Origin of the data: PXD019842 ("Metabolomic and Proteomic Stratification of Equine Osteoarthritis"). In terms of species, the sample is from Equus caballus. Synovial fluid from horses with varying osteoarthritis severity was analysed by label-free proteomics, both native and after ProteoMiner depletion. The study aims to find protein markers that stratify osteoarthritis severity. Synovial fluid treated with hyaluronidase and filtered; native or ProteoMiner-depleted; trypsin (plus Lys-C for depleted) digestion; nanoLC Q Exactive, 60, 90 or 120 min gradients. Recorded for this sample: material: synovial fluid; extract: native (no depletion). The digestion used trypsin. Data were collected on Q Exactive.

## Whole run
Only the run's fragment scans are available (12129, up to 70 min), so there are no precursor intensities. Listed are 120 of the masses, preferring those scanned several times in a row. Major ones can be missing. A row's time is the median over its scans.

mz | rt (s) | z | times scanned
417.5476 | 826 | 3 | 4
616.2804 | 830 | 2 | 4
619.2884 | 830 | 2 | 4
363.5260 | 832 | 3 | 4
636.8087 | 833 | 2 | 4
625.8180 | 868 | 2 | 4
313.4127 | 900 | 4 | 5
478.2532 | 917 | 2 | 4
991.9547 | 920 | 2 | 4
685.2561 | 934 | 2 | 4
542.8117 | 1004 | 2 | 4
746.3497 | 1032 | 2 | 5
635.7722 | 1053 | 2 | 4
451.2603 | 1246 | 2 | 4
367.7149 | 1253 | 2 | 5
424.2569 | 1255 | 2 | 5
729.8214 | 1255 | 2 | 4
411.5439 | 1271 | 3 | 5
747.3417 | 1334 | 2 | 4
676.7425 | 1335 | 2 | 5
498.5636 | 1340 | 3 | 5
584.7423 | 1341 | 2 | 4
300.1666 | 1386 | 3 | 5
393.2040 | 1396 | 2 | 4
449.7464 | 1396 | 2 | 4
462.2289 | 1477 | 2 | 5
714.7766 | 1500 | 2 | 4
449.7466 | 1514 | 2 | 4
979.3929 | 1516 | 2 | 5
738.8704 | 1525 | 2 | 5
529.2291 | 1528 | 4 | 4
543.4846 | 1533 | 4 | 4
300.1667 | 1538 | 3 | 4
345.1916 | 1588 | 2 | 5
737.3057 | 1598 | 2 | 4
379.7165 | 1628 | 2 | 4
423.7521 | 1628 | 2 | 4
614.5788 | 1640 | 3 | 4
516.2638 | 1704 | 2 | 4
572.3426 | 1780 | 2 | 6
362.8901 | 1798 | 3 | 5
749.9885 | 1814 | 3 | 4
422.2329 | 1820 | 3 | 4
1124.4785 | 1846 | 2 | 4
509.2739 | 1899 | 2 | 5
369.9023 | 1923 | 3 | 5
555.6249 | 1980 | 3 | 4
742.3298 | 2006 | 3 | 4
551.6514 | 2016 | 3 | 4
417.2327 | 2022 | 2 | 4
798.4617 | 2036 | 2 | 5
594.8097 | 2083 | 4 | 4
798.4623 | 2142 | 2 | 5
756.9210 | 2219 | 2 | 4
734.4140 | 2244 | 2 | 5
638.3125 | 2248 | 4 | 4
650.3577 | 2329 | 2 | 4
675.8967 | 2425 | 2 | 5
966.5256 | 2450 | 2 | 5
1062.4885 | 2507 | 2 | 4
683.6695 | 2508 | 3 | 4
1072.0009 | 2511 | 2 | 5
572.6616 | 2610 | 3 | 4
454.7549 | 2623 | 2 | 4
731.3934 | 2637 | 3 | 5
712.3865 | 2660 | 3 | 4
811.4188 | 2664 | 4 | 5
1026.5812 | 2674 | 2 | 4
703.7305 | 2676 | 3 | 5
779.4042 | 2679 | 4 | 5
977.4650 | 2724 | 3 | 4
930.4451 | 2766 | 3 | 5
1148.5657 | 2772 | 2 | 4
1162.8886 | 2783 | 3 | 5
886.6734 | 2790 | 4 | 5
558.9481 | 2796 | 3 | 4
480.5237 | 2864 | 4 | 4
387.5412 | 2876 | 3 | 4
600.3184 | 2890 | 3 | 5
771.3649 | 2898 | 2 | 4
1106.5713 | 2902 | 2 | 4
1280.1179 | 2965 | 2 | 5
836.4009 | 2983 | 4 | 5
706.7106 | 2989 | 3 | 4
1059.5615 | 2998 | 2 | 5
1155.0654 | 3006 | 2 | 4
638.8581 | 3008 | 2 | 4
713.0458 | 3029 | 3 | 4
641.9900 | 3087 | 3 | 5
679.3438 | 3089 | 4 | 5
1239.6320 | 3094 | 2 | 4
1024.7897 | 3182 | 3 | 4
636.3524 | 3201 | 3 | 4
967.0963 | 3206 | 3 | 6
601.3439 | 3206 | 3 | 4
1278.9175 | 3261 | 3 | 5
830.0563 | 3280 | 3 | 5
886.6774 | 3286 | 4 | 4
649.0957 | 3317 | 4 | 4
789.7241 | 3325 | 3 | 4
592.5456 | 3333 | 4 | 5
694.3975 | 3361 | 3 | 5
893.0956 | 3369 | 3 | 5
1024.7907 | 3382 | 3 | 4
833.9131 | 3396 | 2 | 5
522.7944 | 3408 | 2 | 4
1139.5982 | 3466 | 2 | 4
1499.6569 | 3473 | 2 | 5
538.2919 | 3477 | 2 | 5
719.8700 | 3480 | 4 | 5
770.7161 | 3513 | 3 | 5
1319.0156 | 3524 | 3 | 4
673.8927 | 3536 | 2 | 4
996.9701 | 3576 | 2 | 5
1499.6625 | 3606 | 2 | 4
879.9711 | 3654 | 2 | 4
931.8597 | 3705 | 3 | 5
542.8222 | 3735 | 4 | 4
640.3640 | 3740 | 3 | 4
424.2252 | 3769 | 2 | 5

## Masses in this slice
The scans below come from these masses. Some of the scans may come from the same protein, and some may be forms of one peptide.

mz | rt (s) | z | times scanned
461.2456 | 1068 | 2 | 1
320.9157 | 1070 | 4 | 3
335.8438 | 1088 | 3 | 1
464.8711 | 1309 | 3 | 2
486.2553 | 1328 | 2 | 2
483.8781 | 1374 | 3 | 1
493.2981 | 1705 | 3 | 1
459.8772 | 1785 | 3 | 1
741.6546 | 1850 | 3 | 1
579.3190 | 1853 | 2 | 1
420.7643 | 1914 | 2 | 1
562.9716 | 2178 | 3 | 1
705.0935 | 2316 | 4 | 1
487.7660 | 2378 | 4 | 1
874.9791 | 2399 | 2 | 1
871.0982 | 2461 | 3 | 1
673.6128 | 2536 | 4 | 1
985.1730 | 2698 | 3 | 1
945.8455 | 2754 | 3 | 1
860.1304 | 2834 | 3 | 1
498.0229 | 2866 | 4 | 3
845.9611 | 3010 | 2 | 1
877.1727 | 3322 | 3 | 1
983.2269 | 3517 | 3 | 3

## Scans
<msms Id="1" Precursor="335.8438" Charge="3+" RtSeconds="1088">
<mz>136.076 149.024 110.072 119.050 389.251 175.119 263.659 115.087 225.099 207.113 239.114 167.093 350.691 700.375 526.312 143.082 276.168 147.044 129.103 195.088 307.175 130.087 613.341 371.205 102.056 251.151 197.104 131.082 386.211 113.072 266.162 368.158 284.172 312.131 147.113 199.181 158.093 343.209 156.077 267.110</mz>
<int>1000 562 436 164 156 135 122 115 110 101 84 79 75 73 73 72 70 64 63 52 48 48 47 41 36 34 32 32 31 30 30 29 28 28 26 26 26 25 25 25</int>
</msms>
Fragment annotation: y(1) +R 175.12; y(2) +T 276.17; y(3) +L 389.25; y(4) +H 526.31; y(4)^2 263.66; y(5) +S 613.34; y(5)^2 307.18; y(6) +S 700.38; y(6)^2 350.69; y(7)^2 +A 386.21; y(1)-17 158.09; a(2) 207.11; internal-AA-28 115.09; internal-AA 143.08; internal-SH-28 197.10; internal-SH 225.10; internal-HL 251.15; internal-SSH 312.13; immonium H 110.07; immonium Y 136.08
Candidate: YAASSHLTR
Match confidence: likely, 75%

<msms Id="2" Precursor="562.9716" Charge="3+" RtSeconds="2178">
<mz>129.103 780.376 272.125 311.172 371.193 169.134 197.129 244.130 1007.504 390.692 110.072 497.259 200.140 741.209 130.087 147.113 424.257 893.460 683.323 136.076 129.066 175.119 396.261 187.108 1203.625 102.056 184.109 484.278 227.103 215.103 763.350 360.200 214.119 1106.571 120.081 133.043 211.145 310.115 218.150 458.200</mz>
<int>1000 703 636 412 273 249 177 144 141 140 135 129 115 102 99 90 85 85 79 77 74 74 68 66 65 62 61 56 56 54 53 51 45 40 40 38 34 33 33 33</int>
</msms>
Fragment annotation: y(1) +R 175.12; y(3) +GQ 360.20; y(4) +H 497.26; y(6) +GE 683.32; y(7) +P 780.38; y(7)^2 390.69; y(8) +L 893.46; y(9) +N 1007.50; y(10) +V 1106.57; y(11) +P 1203.63; b(2) +(cam)-VD 272.13; b(3) +V 371.19; b(4) +L 484.28; y(7)-17 763.35; a(1) 129.10; a(2) 244.13; internal-PV-28 169.13; internal-DV-28 187.11; internal-PV 197.13; internal-LP 211.15; internal-VN 214.12; internal-DV 215.10; internal-PVN 311.17; internal-LPVN 424.26; immonium E 102.06; immonium H 110.07
Candidate: (cam)-VDVLPVNLPGEHGQR
Match confidence: likely, 65%
Alternatives: VD(cam)VLPVNLPGEHGQR, unlikely, 10%
Same sequence; the site is what is uncertain.
Source protein: Fibronectin (FN1, Q28377), if the peptide is right

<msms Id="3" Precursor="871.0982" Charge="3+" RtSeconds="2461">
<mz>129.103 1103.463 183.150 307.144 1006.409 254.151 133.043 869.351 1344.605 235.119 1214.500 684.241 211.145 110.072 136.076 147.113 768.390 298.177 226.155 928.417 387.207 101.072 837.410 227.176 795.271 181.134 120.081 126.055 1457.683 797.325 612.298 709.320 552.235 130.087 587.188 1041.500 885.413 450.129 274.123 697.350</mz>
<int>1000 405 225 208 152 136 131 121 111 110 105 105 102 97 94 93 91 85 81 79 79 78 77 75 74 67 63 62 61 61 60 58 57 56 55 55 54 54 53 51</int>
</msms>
Fragment annotation: y(1) +K 147.11; y(2) +C(cam) 307.14; y(6) 709.32; y(7) +C(cam) 869.35; y(8) +H 1006.41; y(9) +P 1103.46; y(9)^2 552.24; y(11) +IQ 1344.61; y(12) +L 1457.68; b(2) +(cam)-VP 254.15; b(6) 697.35; b(7) +A 768.39; b(8) +C(cam) 928.42; b(9) +L 1041.50; y(1)-17 130.09; y(10)-17 1214.50; a(1) 129.10; a(2) 226.16; internal-PL-28 183.15; internal-PL 211.15; internal-LL 227.18; internal-PH 235.12; internal-C(cam)L 274.12; internal-PLS 298.18; internal-C(cam)LL 387.21; internal-C(cam)SSD 450.13; internal-PLSENA 612.30; internal-PHC(cam)SSD 684.24; immonium Q 101.07; immonium H 110.07; immonium C(cam) 133.04
Candidate: (cam)-VPLSENAC(cam)LLLIQPHC(cam)SSDLC(cam)K
Match confidence: likely, 70%
Source protein: Angiotensinogen (AGT, F6W4R2), if the peptide is right

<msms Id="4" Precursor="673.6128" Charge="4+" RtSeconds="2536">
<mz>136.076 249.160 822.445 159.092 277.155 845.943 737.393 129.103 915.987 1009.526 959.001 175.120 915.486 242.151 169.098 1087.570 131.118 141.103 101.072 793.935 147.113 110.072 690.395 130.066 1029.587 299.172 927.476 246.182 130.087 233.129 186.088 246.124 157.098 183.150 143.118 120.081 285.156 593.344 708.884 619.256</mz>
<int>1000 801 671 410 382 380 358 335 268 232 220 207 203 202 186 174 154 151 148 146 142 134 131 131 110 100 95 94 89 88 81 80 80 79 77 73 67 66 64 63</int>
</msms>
Fragment annotation: y(1) +R 175.12; y(5) 593.34; y(6) +P 690.40; y(9) +PNK 1029.59; y(12)^2 +C(cam)AR 708.88; y(13)^2 +G 737.39; y(14)^2 +L 793.94; y(15)^2 +G 822.45; y(16)^2 +W 915.49; y(17)^2 +S 959.00; y(18)^2 +T 1009.53; y(20)^2 +GV 1087.57; b(2) +YI 277.16; a(2) 249.16; internal-GV-28 129.10; internal-GV 157.10; internal-QG 186.09; internal-LQ 242.15; internal-QGV 285.16; internal-LQG 299.17; immonium Q 101.07; immonium Y 136.08; immonium W 159.09; y(16)^2 M+1 915.99
Candidate: YILQGVTSWGLGC(cam)ARPNKPGVYVR
Match confidence: confident, 99%
Source protein: Plasminogen (PLG, A0A9L0SQ87)

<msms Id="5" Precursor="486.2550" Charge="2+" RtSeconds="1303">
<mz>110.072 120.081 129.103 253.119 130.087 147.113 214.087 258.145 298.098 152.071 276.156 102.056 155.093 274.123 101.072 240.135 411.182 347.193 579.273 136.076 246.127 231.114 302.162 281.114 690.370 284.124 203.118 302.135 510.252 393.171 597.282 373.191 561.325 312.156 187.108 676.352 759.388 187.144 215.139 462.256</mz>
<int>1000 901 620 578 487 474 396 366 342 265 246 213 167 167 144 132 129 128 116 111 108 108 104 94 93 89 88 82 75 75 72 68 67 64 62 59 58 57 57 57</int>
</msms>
Fragment annotation: y(1) +K 147.11; y(2) +E 276.16; y(4) +SV 462.26; y(5) +V 561.33; b(2) +HC(cam) 298.10; b(3) +L 411.18; b(4) +V 510.25; b(5) +S 597.28; y(1)-18 129.10; y(1)-17 130.09; y(2)-18 258.15; b(3)-18 393.17; b(5)-18 579.27; internal-VS 187.11; internal-C(cam)L-28 246.13; internal-C(cam)L 274.12; internal-C(cam)LV 373.19; immonium E 102.06; immonium H 110.07
Candidate: HC(cam)LVSVEK
Match confidence: confident, 99%
Source protein: Vitamin K-dependent protein S (PROS1, A0A3Q2HAN3)

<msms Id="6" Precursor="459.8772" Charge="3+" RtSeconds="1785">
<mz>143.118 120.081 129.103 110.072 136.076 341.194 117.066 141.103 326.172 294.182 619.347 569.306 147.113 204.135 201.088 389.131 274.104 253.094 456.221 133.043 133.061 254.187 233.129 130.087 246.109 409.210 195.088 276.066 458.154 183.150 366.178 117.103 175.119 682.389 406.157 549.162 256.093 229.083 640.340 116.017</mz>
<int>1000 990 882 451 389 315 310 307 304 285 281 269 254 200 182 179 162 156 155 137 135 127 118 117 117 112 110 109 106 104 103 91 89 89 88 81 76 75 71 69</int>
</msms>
Fragment annotation: y(1) +K 147.11; y(2) +G 204.14; y(3) +H 341.19; y(4) +D 456.22; y(5) +L 569.31; y(6) +I 682.39; b(2) +(cam)-SE 274.10; b(3) +D 389.13; b(4) +C(cam) 549.16; y(1)-18 129.10; y(1)-17 130.09; b(2)-18 256.09; a(1) 117.07; a(2) 246.11; internal-HG 195.09; internal-DH 253.09; internal-DC(cam) 276.07; internal-LDH 366.18; immonium H 110.07; immonium F 120.08; immonium C(cam) 133.04
Candidate: (cam)-SEDC(cam)FILDHGK
Match confidence: likely, 70%
Source protein: Gelsolin (GSN, Q28372), if the peptide is right

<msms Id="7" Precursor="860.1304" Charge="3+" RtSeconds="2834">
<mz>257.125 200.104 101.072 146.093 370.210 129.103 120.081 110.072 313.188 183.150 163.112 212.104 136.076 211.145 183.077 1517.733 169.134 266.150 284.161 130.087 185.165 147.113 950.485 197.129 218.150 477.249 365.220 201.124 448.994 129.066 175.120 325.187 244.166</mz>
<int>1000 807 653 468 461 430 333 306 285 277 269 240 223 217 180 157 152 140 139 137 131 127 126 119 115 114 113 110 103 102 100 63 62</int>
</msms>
Fragment annotation: y(1) +K 147.11; y(2) +A 218.15; y(4) +C(cam)V 477.25; y(14) 1517.73; y(18)^2 950.49; b(1) +(cam)-A 129.07; b(2) +Q 257.13; b(3) +L 370.21; y(1)-18 129.10; y(1)-17 130.09; y(2)-17 201.12; a(1) 101.07; internal-VP-28 169.13; internal-PL-28 183.15; internal-VP 197.13; internal-PL 211.15; internal-PVS-18 266.15; internal-PVS 284.16; internal-AVAA 313.19; immonium H 110.07; immonium F 120.08
Candidate: (cam)-AQLVPLPVSVHVEFAVAATDC(cam)VAK
Match confidence: unlikely, 30%
Source protein: Alpha-2-HS-glycoprotein (AHSG, A0A5F5Q0V8), if the peptide is right

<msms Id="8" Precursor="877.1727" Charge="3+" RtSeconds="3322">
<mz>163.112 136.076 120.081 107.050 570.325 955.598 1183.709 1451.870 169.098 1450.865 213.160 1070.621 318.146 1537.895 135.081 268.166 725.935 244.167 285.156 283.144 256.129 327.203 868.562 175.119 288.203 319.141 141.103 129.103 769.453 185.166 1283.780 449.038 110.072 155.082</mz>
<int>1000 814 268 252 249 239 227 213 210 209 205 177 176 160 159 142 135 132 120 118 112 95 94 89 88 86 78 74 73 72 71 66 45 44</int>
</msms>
Fragment annotation: y(1) +R 175.12; y(2) +L 288.20; y(7) 868.56; y(8) +S 955.60; y(9) +D 1070.62; y(10) +I 1183.71; y(13) +PAV 1450.87; y(13)^2 725.94; y(14) +S 1537.90; y(14)^2 769.45; b(2)-18 155.08; b(3)-18 318.15; internal-PA-28 141.10; internal-PA 169.10; internal-IV-28 185.17; internal-IV 213.16; internal-SPA 256.13; internal-PAV 268.17; internal-GNI 285.16; internal-FGN 319.14; internal-NIV 327.20; immonium F 120.08; immonium Y 136.08; y(13) M+1 1451.87
Candidate: ATYFGNIVLLSPAVIDSPLKLELR
Match confidence: probable, 90%
Source protein: Phospholipid transfer protein (PLTP, F7CR03)

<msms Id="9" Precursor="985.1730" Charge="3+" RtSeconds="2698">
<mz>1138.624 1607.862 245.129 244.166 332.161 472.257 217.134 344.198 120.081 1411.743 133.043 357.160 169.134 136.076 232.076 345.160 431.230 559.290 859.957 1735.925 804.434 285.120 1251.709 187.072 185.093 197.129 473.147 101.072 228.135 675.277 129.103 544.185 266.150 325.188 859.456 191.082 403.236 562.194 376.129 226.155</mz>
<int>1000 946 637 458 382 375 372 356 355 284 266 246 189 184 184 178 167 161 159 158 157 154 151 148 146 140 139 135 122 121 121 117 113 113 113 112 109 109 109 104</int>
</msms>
Fragment annotation: y(2) +PK 244.17; y(11) 1138.62; y(12) +L 1251.71; y(13) +C(cam) 1411.74; y(15) +PV 1607.86; y(15)^2 804.43; y(16) +Q 1735.93; b(2) +AD 187.07; b(6) 562.19; b(7) +L 675.28; y(1)-18 129.10; y(2)-18 226.16; y(16)-18^2 859.46; y(16)-17^2 859.96; b(5)-18 473.15; b(6)-18 544.19; internal-PV-28 169.13; internal-SP 185.09; internal-PV 197.13; internal-PF-28 217.13; internal-VQ 228.14; internal-C(cam)A 232.08; internal-PF 245.13; internal-VQP 325.19; internal-SPF 332.16; internal-PFV 344.20; internal-C(cam)AL 345.16; internal-PVC(cam) 357.16; internal-GSC(cam)A 376.13; internal-SPFV 431.23; internal-PFVQ 472.26; immonium Q 101.07; immonium F 120.08; immonium C(cam) 133.04
Candidate: ADGSC(cam)ALLSPFVQPVC(cam)LPSSAVRPAEPK
Match confidence: probable, 90%
Source protein: Coagulation factor XII (F12, F7DGR1)

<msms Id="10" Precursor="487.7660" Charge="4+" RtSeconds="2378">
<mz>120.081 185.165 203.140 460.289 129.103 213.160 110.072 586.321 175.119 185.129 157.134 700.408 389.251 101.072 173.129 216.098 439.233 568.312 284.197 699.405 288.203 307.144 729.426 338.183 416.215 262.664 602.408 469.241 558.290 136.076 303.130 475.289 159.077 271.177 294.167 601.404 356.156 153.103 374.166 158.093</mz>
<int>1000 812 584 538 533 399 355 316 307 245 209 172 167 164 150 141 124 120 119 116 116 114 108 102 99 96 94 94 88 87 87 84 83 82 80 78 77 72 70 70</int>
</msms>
Fragment annotation: y(1) +R 175.12; y(2) +I 288.20; b(3) +KAA 271.18; b(6) +SDI 586.32; y(1)-17 158.09; b(6)-18 568.31; immonium H 110.07
Candidate: KAASDIAMTELPPTHPIR
Match confidence: unlikely, 35%
Alternatives: VTNVDEEKQRM(ox)LLSLR with an M+1 precursor, unlikely, 5%
Another sequence also explains some of the peaks.
Source protein: 14-3-3 protein epsilon (YWHAE, A0A5F5PYF1), if the peptide is right

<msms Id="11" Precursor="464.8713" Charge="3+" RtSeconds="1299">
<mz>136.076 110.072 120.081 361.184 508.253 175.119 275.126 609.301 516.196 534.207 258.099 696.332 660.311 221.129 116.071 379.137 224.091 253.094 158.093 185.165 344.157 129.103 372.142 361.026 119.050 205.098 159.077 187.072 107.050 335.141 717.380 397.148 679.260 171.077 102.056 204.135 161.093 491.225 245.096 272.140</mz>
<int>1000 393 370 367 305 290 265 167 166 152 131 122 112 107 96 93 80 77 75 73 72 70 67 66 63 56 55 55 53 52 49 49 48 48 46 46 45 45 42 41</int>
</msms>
Fragment annotation: y(1) +R 175.12; y(3) +GE 361.18; y(4) +F 508.25; y(5) +T 609.30; y(6) +S 696.33; b(2) +HH 275.13; b(4)^2 +DG 224.09; b(5) +S 534.21; y(1)-17 158.09; y(3)-17 344.16; y(4)-17 491.23; b(3)-18 372.14; b(5)-18 516.20; b(6)-18 679.26; internal-GE-28 159.08; internal-GE 187.07; internal-FG 205.10; internal-HD 253.09; internal-HDGS 397.15; immonium E 102.06; immonium H 110.07; immonium F 120.08; immonium Y 136.08
Candidate: HHDGSYSTFGER
Match confidence: confident, 99%
Source protein: Alpha-2-macroglobulin (A2M, F6RI47)

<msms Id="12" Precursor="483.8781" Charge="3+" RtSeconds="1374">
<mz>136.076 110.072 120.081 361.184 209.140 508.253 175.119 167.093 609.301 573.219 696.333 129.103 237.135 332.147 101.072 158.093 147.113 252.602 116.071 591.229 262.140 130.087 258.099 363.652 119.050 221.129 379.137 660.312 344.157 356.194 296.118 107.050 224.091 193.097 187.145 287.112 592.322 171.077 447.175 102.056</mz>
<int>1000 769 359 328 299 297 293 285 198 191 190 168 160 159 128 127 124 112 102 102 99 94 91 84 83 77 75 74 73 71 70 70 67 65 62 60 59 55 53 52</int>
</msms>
Relative to scan 11, this peptide measures about 57.02 Da heavier. The peaks in common include scan 11's y(1), y(3), y(4), y(5) and y(6). Shifted by that mass, divided by the ion's charge: that scan's b(2) to 332.15, b(4)^2 to 252.60, b(5) to 591.23.
Fragment annotation: y(1) +R 175.12; y(3) +GE 361.18; y(4) +F 508.25; y(5) +T 609.30; y(6) +S 696.33; b(2) +(cam)-HH 332.15; b(3) +D 447.18; b(3)^2 224.09; b(4)^2 +G 252.60; b(5) +S 591.23; b(5)^2 296.12; y(1)-17 158.09; y(3)-17 344.16; b(5)-18 573.22; b(5)-18^2 287.11; a(1) 167.09; immonium E 102.06; immonium H 110.07; immonium F 120.08; immonium Y 136.08
Candidate: (cam)-HHDGSYSTFGER
Match confidence: possible, 55%
Alternatives: HH(cam)DGSYSTFGER, unlikely, 10%; H(cam)HDGSYSTFGER, unlikely, 10%
Same sequence; the site is what is uncertain.
Source protein: Alpha-2-macroglobulin (A2M, F6RI47), if the peptide is right

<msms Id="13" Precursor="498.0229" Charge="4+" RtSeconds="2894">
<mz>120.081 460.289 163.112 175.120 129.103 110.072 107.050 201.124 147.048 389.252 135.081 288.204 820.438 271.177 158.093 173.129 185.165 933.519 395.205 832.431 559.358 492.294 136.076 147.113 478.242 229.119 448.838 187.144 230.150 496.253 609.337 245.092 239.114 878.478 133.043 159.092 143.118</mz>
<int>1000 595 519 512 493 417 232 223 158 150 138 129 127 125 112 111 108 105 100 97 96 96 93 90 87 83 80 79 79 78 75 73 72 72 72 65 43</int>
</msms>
Fragment annotation: none
Candidate: unknown

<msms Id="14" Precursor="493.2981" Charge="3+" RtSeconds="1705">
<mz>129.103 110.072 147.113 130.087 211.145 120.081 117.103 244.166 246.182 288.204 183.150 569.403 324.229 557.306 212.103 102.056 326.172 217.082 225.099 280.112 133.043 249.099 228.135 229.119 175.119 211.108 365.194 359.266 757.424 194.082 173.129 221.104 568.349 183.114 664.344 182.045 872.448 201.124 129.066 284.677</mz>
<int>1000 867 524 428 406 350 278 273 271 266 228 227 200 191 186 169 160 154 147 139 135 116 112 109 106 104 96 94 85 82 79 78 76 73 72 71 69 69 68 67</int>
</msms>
Fragment annotation: y(1) +K 147.11; y(2) +V 246.18; y(3) +I 359.27; y(5) +PL 569.40; b(2) +VQ 228.14; b(3) +H 365.19; y(1)-18 129.10; y(1)-17 130.09; b(2)-17 211.11; internal-PLI 324.23; internal-DPL 326.17; immonium H 110.07
Candidate: VQHSTLKDPLIVK
Match confidence: confident, 99%
Source protein: Beta-2-microglobulin (B2M, P30441)

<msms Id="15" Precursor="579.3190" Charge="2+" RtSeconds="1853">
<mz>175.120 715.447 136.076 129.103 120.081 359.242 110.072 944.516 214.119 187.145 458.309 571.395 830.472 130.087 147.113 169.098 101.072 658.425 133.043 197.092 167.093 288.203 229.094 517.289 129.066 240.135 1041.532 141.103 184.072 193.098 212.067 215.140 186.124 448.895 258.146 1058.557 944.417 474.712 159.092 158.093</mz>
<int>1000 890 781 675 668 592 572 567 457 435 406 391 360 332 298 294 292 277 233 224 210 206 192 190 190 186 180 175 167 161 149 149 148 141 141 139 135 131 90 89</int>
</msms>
Fragment annotation: y(1) +R 175.12; y(2) +L 288.20; y(3) +A 359.24; y(4) +V 458.31; y(5) +L 571.40; y(6) +S 658.43; y(7) +G 715.45; y(8) +D 830.47; y(9) +N 944.52; y(10) +N 1058.56; b(2) +VN 214.12; y(1)-17 158.09; y(10)-17 1041.53; b(2)-17 197.09; a(2) 186.12; internal-NN 229.09; internal-GSL-18 240.14; internal-GSL 258.15
Candidate: VNNDGSLVALR
Match confidence: confident, 99%
Source protein: Cadherin-13 (CDH13, A0A9L0RCK4)

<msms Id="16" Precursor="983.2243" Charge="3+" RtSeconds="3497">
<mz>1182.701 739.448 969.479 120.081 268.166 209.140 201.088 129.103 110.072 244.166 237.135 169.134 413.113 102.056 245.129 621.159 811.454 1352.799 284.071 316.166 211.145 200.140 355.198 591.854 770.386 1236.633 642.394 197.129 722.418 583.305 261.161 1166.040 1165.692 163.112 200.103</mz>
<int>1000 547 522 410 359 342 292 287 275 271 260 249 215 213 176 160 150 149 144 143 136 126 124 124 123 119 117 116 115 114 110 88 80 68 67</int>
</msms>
Fragment annotation: y(6) 642.39; y(7) +P 739.45; y(11) 1182.70; y(11)^2 591.85; y(13) +GI 1352.80; b(2) +HV 237.14; b(7) 770.39; b(9) +AQ 969.48; b(11)^2 +PV 583.31; b(12) +A 1236.63; y(7)-17 722.42; a(2) 209.14; internal-PV-28 169.13; internal-PV 197.13; internal-AQ 200.10; internal-AK 200.14; internal-IP 211.15; internal-PF 245.13; internal-FL 261.16; internal-PVA 268.17; internal-PFA 316.17; internal-PLGS 355.20; immonium E 102.06; immonium H 110.07; immonium F 120.08
Candidate: HVSLEGFAQPVAVFLGIPFAKPPLGSLR
Match confidence: probable, 90%
Source protein: Carboxylic ester hydrolase (LOC100050685, A0A9L0SFT5)

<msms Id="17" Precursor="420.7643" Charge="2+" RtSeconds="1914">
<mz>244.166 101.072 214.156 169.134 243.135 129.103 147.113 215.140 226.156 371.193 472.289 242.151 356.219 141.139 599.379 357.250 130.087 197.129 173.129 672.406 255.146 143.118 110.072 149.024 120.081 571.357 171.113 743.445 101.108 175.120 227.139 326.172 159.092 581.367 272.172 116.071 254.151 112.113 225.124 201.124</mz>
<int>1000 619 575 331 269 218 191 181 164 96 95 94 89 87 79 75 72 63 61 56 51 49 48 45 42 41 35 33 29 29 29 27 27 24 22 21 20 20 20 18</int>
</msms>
Fragment annotation: y(1) +K 147.11; y(2) +P 244.17; y(3) +L 357.25; y(5) +EL 599.38; b(2) +(cam)-AL 242.15; b(3) +E 371.19; y(1)-18 129.10; y(1)-17 130.09; y(2)-18 226.16; y(2)-17 227.14; y(5)-18 581.37; a(1) 101.07; a(2) 214.16; internal-LE-28 215.14; internal-LE-18 225.12; internal-LE 243.14; internal-LEL 356.22; immonium K 101.11
Candidate: (cam)-ALELLPK
Match confidence: likely, 70%
Source protein: Inhibitor of nuclear factor kappa-B kinase subunit beta (IKBKB, F6RZI5), if the peptide is right

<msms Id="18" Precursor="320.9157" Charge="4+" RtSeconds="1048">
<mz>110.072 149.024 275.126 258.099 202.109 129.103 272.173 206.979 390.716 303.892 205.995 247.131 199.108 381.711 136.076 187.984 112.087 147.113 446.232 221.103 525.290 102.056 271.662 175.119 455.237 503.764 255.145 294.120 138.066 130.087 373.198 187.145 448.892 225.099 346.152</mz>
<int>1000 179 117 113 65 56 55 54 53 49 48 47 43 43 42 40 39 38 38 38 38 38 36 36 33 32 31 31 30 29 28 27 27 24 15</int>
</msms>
Fragment annotation: y(1) +R 175.12; y(2) +P 272.17; y(5)^2 +GGR 271.66; y(7)^2 +HT 390.72; y(8)^2 +E 455.24; y(9)^2 +P 503.76; b(2) +HH 275.13; b(2)^2 138.07; y(2)-17 255.15; y(5)-17 525.29; y(7)-18^2 381.71; y(8)-18^2 446.23; a(2) 247.13; immonium E 102.06; immonium H 110.07; immonium R-17 112.09
Candidate: HHPEHTGGRPR
Match confidence: confident, 99%
Source protein: Fibronectin (FN1, Q28377)

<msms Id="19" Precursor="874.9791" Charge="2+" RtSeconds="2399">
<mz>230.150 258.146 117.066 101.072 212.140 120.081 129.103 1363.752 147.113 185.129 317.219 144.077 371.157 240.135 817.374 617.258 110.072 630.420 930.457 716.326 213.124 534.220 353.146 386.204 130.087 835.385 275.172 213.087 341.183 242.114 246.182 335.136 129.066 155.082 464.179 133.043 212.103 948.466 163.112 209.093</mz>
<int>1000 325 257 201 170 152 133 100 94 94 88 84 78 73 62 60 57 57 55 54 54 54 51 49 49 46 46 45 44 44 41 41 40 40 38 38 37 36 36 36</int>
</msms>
Fragment annotation: y(1) +K 147.11; y(2) +V 246.18; y(3) +A 317.22; y(6) +TLV 630.42; y(13) 1363.75; b(2) +(cam)-SL 258.15; b(3) +Q 386.20; y(1)-18 129.10; y(1)-17 130.09; b(2)-18 240.14; a(1) 117.07; a(2) 230.15; internal-PG 155.08; internal-PGS 242.11; internal-PGSE 371.16; internal-PGSEY 534.22; immonium Q 101.07
Candidate: (cam)-SLQPGSEYTVTLVAVK
Match confidence: possible, 40%
Source protein: Fibronectin (FN1, Q28377), if the peptide is right

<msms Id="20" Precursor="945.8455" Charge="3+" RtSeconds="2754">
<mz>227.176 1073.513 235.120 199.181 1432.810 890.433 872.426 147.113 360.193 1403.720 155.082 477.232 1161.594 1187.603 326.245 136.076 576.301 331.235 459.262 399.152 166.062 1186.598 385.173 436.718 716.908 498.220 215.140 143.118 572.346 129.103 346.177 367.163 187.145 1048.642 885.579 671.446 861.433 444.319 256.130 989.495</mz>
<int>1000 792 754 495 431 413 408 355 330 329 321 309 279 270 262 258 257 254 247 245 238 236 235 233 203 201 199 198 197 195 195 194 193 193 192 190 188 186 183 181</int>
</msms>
Fragment annotation: y(1) +K 147.11; y(3) +AI 331.24; y(4) +I 444.32; y(6) +QV 671.45; y(8) +TI 885.58; y(9) +Y 1048.64; y(13) 1432.81; y(13)^2 716.91; b(2) +PH 235.12; b(9) 890.43; b(12) +ITG 1161.59; b(14) +LE 1403.72; y(1)-18 129.10; b(9)-18 872.43; b(9)-18^2 436.72; b(23)-18^2 1187.60; internal-PG 155.08; internal-TI-28 187.15; internal-TI 215.14; internal-PGT 256.13; internal-EPGT 385.17; immonium Y 136.08
Candidate: PHPGVTEATITGLEPGTEYTIQVIAIK
Match confidence: probable, 90%
Source protein: Fibronectin (FN1, Q28377)

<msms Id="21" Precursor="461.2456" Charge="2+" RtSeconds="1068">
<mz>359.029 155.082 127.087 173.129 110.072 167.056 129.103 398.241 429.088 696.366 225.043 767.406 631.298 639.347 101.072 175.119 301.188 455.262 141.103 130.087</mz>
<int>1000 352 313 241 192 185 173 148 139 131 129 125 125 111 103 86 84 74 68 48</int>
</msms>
Fragment annotation: y(3) +PGK 301.19; y(4) +P 398.24; y(5) +G 455.26; y(7) +PS 639.35; y(8) +G 696.37; y(9) +A 767.41; b(2) +GP 155.08; y(1)-18 129.10; y(1)-17 130.09; a(2) 127.09
Candidate: GPAGPSGPPGK
Match confidence: confident, 99%
Source protein: Collagen type III alpha 1 chain (COL3A1, A0A9L0T3T3)

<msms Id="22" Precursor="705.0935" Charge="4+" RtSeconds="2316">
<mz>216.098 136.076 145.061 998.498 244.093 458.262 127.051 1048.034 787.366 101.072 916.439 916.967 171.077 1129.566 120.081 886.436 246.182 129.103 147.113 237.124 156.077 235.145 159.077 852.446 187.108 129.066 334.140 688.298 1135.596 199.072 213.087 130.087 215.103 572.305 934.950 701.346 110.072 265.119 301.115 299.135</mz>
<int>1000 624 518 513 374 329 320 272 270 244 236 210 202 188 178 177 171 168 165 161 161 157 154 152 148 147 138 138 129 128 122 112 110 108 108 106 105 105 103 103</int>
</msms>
Fragment annotation: y(1) +K 147.11; y(10) 1135.60; y(14)^2 852.45; y(15)^2 +E 916.97; y(16)^2 +Y 998.50; y(17)^2 +V 1048.03; y(18)^2 +Y 1129.57; b(2) +(cam)-DA 244.09; b(3) +G 301.12; y(1)-18 129.10; y(1)-17 130.09; a(1) 145.06; a(2) 216.10; internal-AG 129.07; internal-AS 159.08; internal-SV 187.11; internal-TY-28 237.12; internal-TY 265.12; immonium Q 101.07; immonium H 110.07; immonium F 120.08; immonium Y 136.08
Candidate: (cam)-DAGASTYVYEFQHRPSFSSVMRPK
Match confidence: unlikely, 25%
Alternatives: D(cam)AGASTYVYEFQHRPSFSSVMRPK, unlikely, 10%
Same sequence; the site is what is uncertain.
Source protein: Carboxylic ester hydrolase (LOC100050685, A0A9L0SFT5), if the peptide is right

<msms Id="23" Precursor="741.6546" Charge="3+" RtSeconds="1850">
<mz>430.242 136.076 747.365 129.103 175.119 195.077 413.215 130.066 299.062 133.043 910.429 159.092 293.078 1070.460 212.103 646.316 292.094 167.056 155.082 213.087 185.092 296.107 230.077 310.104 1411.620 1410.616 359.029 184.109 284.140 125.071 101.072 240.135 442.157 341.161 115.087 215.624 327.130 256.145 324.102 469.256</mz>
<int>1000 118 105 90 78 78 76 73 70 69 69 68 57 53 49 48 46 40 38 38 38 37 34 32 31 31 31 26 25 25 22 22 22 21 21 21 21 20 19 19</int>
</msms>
Fragment annotation: y(1) +R 175.12; y(4) +PGT 430.24; y(4)^2 215.62; y(6) +TD 646.32; y(7) +T 747.37; y(8) +Y 910.43; y(9) +C(cam) 1070.46; y(12) +GPW 1410.62; b(2) +NP 212.10; b(3) +D 327.13; y(4)-17 413.22; b(2)-17 195.08; b(3)-17 310.10; a(2) 184.11; internal-GP 155.08; internal-PD-28 185.09; internal-PD 213.09; internal-DN 230.08; internal-PW-28 256.15; internal-PW 284.14; internal-C(cam)Y-28 296.11; internal-C(cam)Y 324.10; internal-GPW 341.16; internal-PDND 442.16; internal-KGPW 469.26; immonium C(cam) 133.04; immonium Y 136.08; immonium W 159.09; y(12) M+1 1411.62
Candidate: NPDNDEKGPWC(cam)YTTDPGTR
Match confidence: confident, 99%
Source protein: Plasminogen (PLG, A0A9L0SQ87)

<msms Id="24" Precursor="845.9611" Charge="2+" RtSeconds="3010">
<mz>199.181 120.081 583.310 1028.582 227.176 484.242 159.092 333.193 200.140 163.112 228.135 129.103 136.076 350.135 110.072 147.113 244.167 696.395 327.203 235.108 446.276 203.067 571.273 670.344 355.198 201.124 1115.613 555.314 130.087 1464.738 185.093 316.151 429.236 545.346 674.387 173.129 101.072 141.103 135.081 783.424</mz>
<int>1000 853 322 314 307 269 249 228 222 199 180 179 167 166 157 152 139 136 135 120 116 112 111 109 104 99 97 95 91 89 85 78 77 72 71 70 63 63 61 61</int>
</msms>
Fragment annotation: y(1) +K 147.11; y(2) +W 333.19; y(3) +I 446.28; y(4) +V 545.35; y(5) +E 674.39; y(9) 1028.58; y(10) +S 1115.61; y(13) +SDF 1464.74; b(2) +LI 227.18; b(4) +SD 429.24; y(1)-18 129.10; y(1)-17 130.09; a(2) 199.18; internal-IS-28 173.13; internal-SP 185.09; internal-IS 201.12; internal-SD 203.07; internal-FS 235.11; internal-ISD 316.15; internal-SDF 350.14; internal-PSGL 355.20; internal-PSGLE 484.24; internal-PSGLEV 583.31; immonium F 120.08; immonium W 159.09
Candidate: LISDFSPSGLEVIWK
Match confidence: confident, 99%
Source protein: Immmunoglobulin lambda light chain variable region (IGL, A0A0A1E6K4)

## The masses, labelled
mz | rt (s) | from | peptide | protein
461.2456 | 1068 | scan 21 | GPAGPSGPPGK | COL3A1
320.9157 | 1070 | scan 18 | HHPEHTGGRPR | FN1
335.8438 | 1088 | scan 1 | YAASSHLTR (uncertain) | -
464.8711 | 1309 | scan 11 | HHDGSYSTFGER | A2M
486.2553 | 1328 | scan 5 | HC(cam)LVSVEK | PROS1
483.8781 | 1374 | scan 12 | (cam)-HHDGSYSTFGER (uncertain) | A2M, if the peptide is right
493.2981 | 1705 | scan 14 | VQHSTLKDPLIVK | B2M
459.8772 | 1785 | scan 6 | (cam)-SEDC(cam)FILDHGK (uncertain) | GSN, if the peptide is right
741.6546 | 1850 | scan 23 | NPDNDEKGPWC(cam)YTTDPGTR | PLG
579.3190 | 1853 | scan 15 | VNNDGSLVALR | CDH13
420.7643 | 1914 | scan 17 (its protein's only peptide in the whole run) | (cam)-ALELLPK (uncertain) | IKBKB, if the peptide is right (rests on one peptide)
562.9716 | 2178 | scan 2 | (cam)-VDVLPVNLPGEHGQR (uncertain) | FN1, if the peptide is right
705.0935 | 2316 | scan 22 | (cam)-DAGASTYVYEFQHRPSFSSVMRPK (only a guess) | Carboxylic ester hydrolase (A0A9L0SFT5), if the peptide is right
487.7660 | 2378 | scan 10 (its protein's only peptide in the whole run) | KAASDIAMTELPPTHPIR (only a guess) | YWHAE, if the peptide is right (rests on one peptide)
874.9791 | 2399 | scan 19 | (cam)-SLQPGSEYTVTLVAVK (only a guess) | FN1, if the peptide is right
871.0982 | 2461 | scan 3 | (cam)-VPLSENAC(cam)LLLIQPHC(cam)SSDLC(cam)K (uncertain) | AGT, if the peptide is right
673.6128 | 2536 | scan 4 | YILQGVTSWGLGC(cam)ARPNKPGVYVR | PLG
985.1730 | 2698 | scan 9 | ADGSC(cam)ALLSPFVQPVC(cam)LPSSAVRPAEPK | F12
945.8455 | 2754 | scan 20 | PHPGVTEATITGLEPGTEYTIQVIAIK | FN1
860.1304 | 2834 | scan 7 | (cam)-AQLVPLPVSVHVEFAVAATDC(cam)VAK (only a guess) | AHSG, if the peptide is right
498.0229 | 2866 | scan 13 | unassigned | -
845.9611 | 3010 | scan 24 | LISDFSPSGLEVIWK | IGL
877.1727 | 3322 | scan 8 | ATYFGNIVLLSPAVIDSPLKLELR | PLTP
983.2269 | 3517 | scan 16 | HVSLEGFAQPVAVFLGIPFAKPPLGSLR | Carboxylic ester hydrolase (A0A9L0SFT5)

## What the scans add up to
- Scans 4 and 23: 2 peptides of Plasminogen (PLG, A0A9L0SQ87). These scans cover residues 221-239 and 840-863 of its 878 residues.
- Scans 18 and 20: 2 peptides of Fibronectin (FN1, Q28377). These scans cover residues 1483-1493 and 2042-2068 of its 2477 residues. Scans 2 and 19 may belong here too.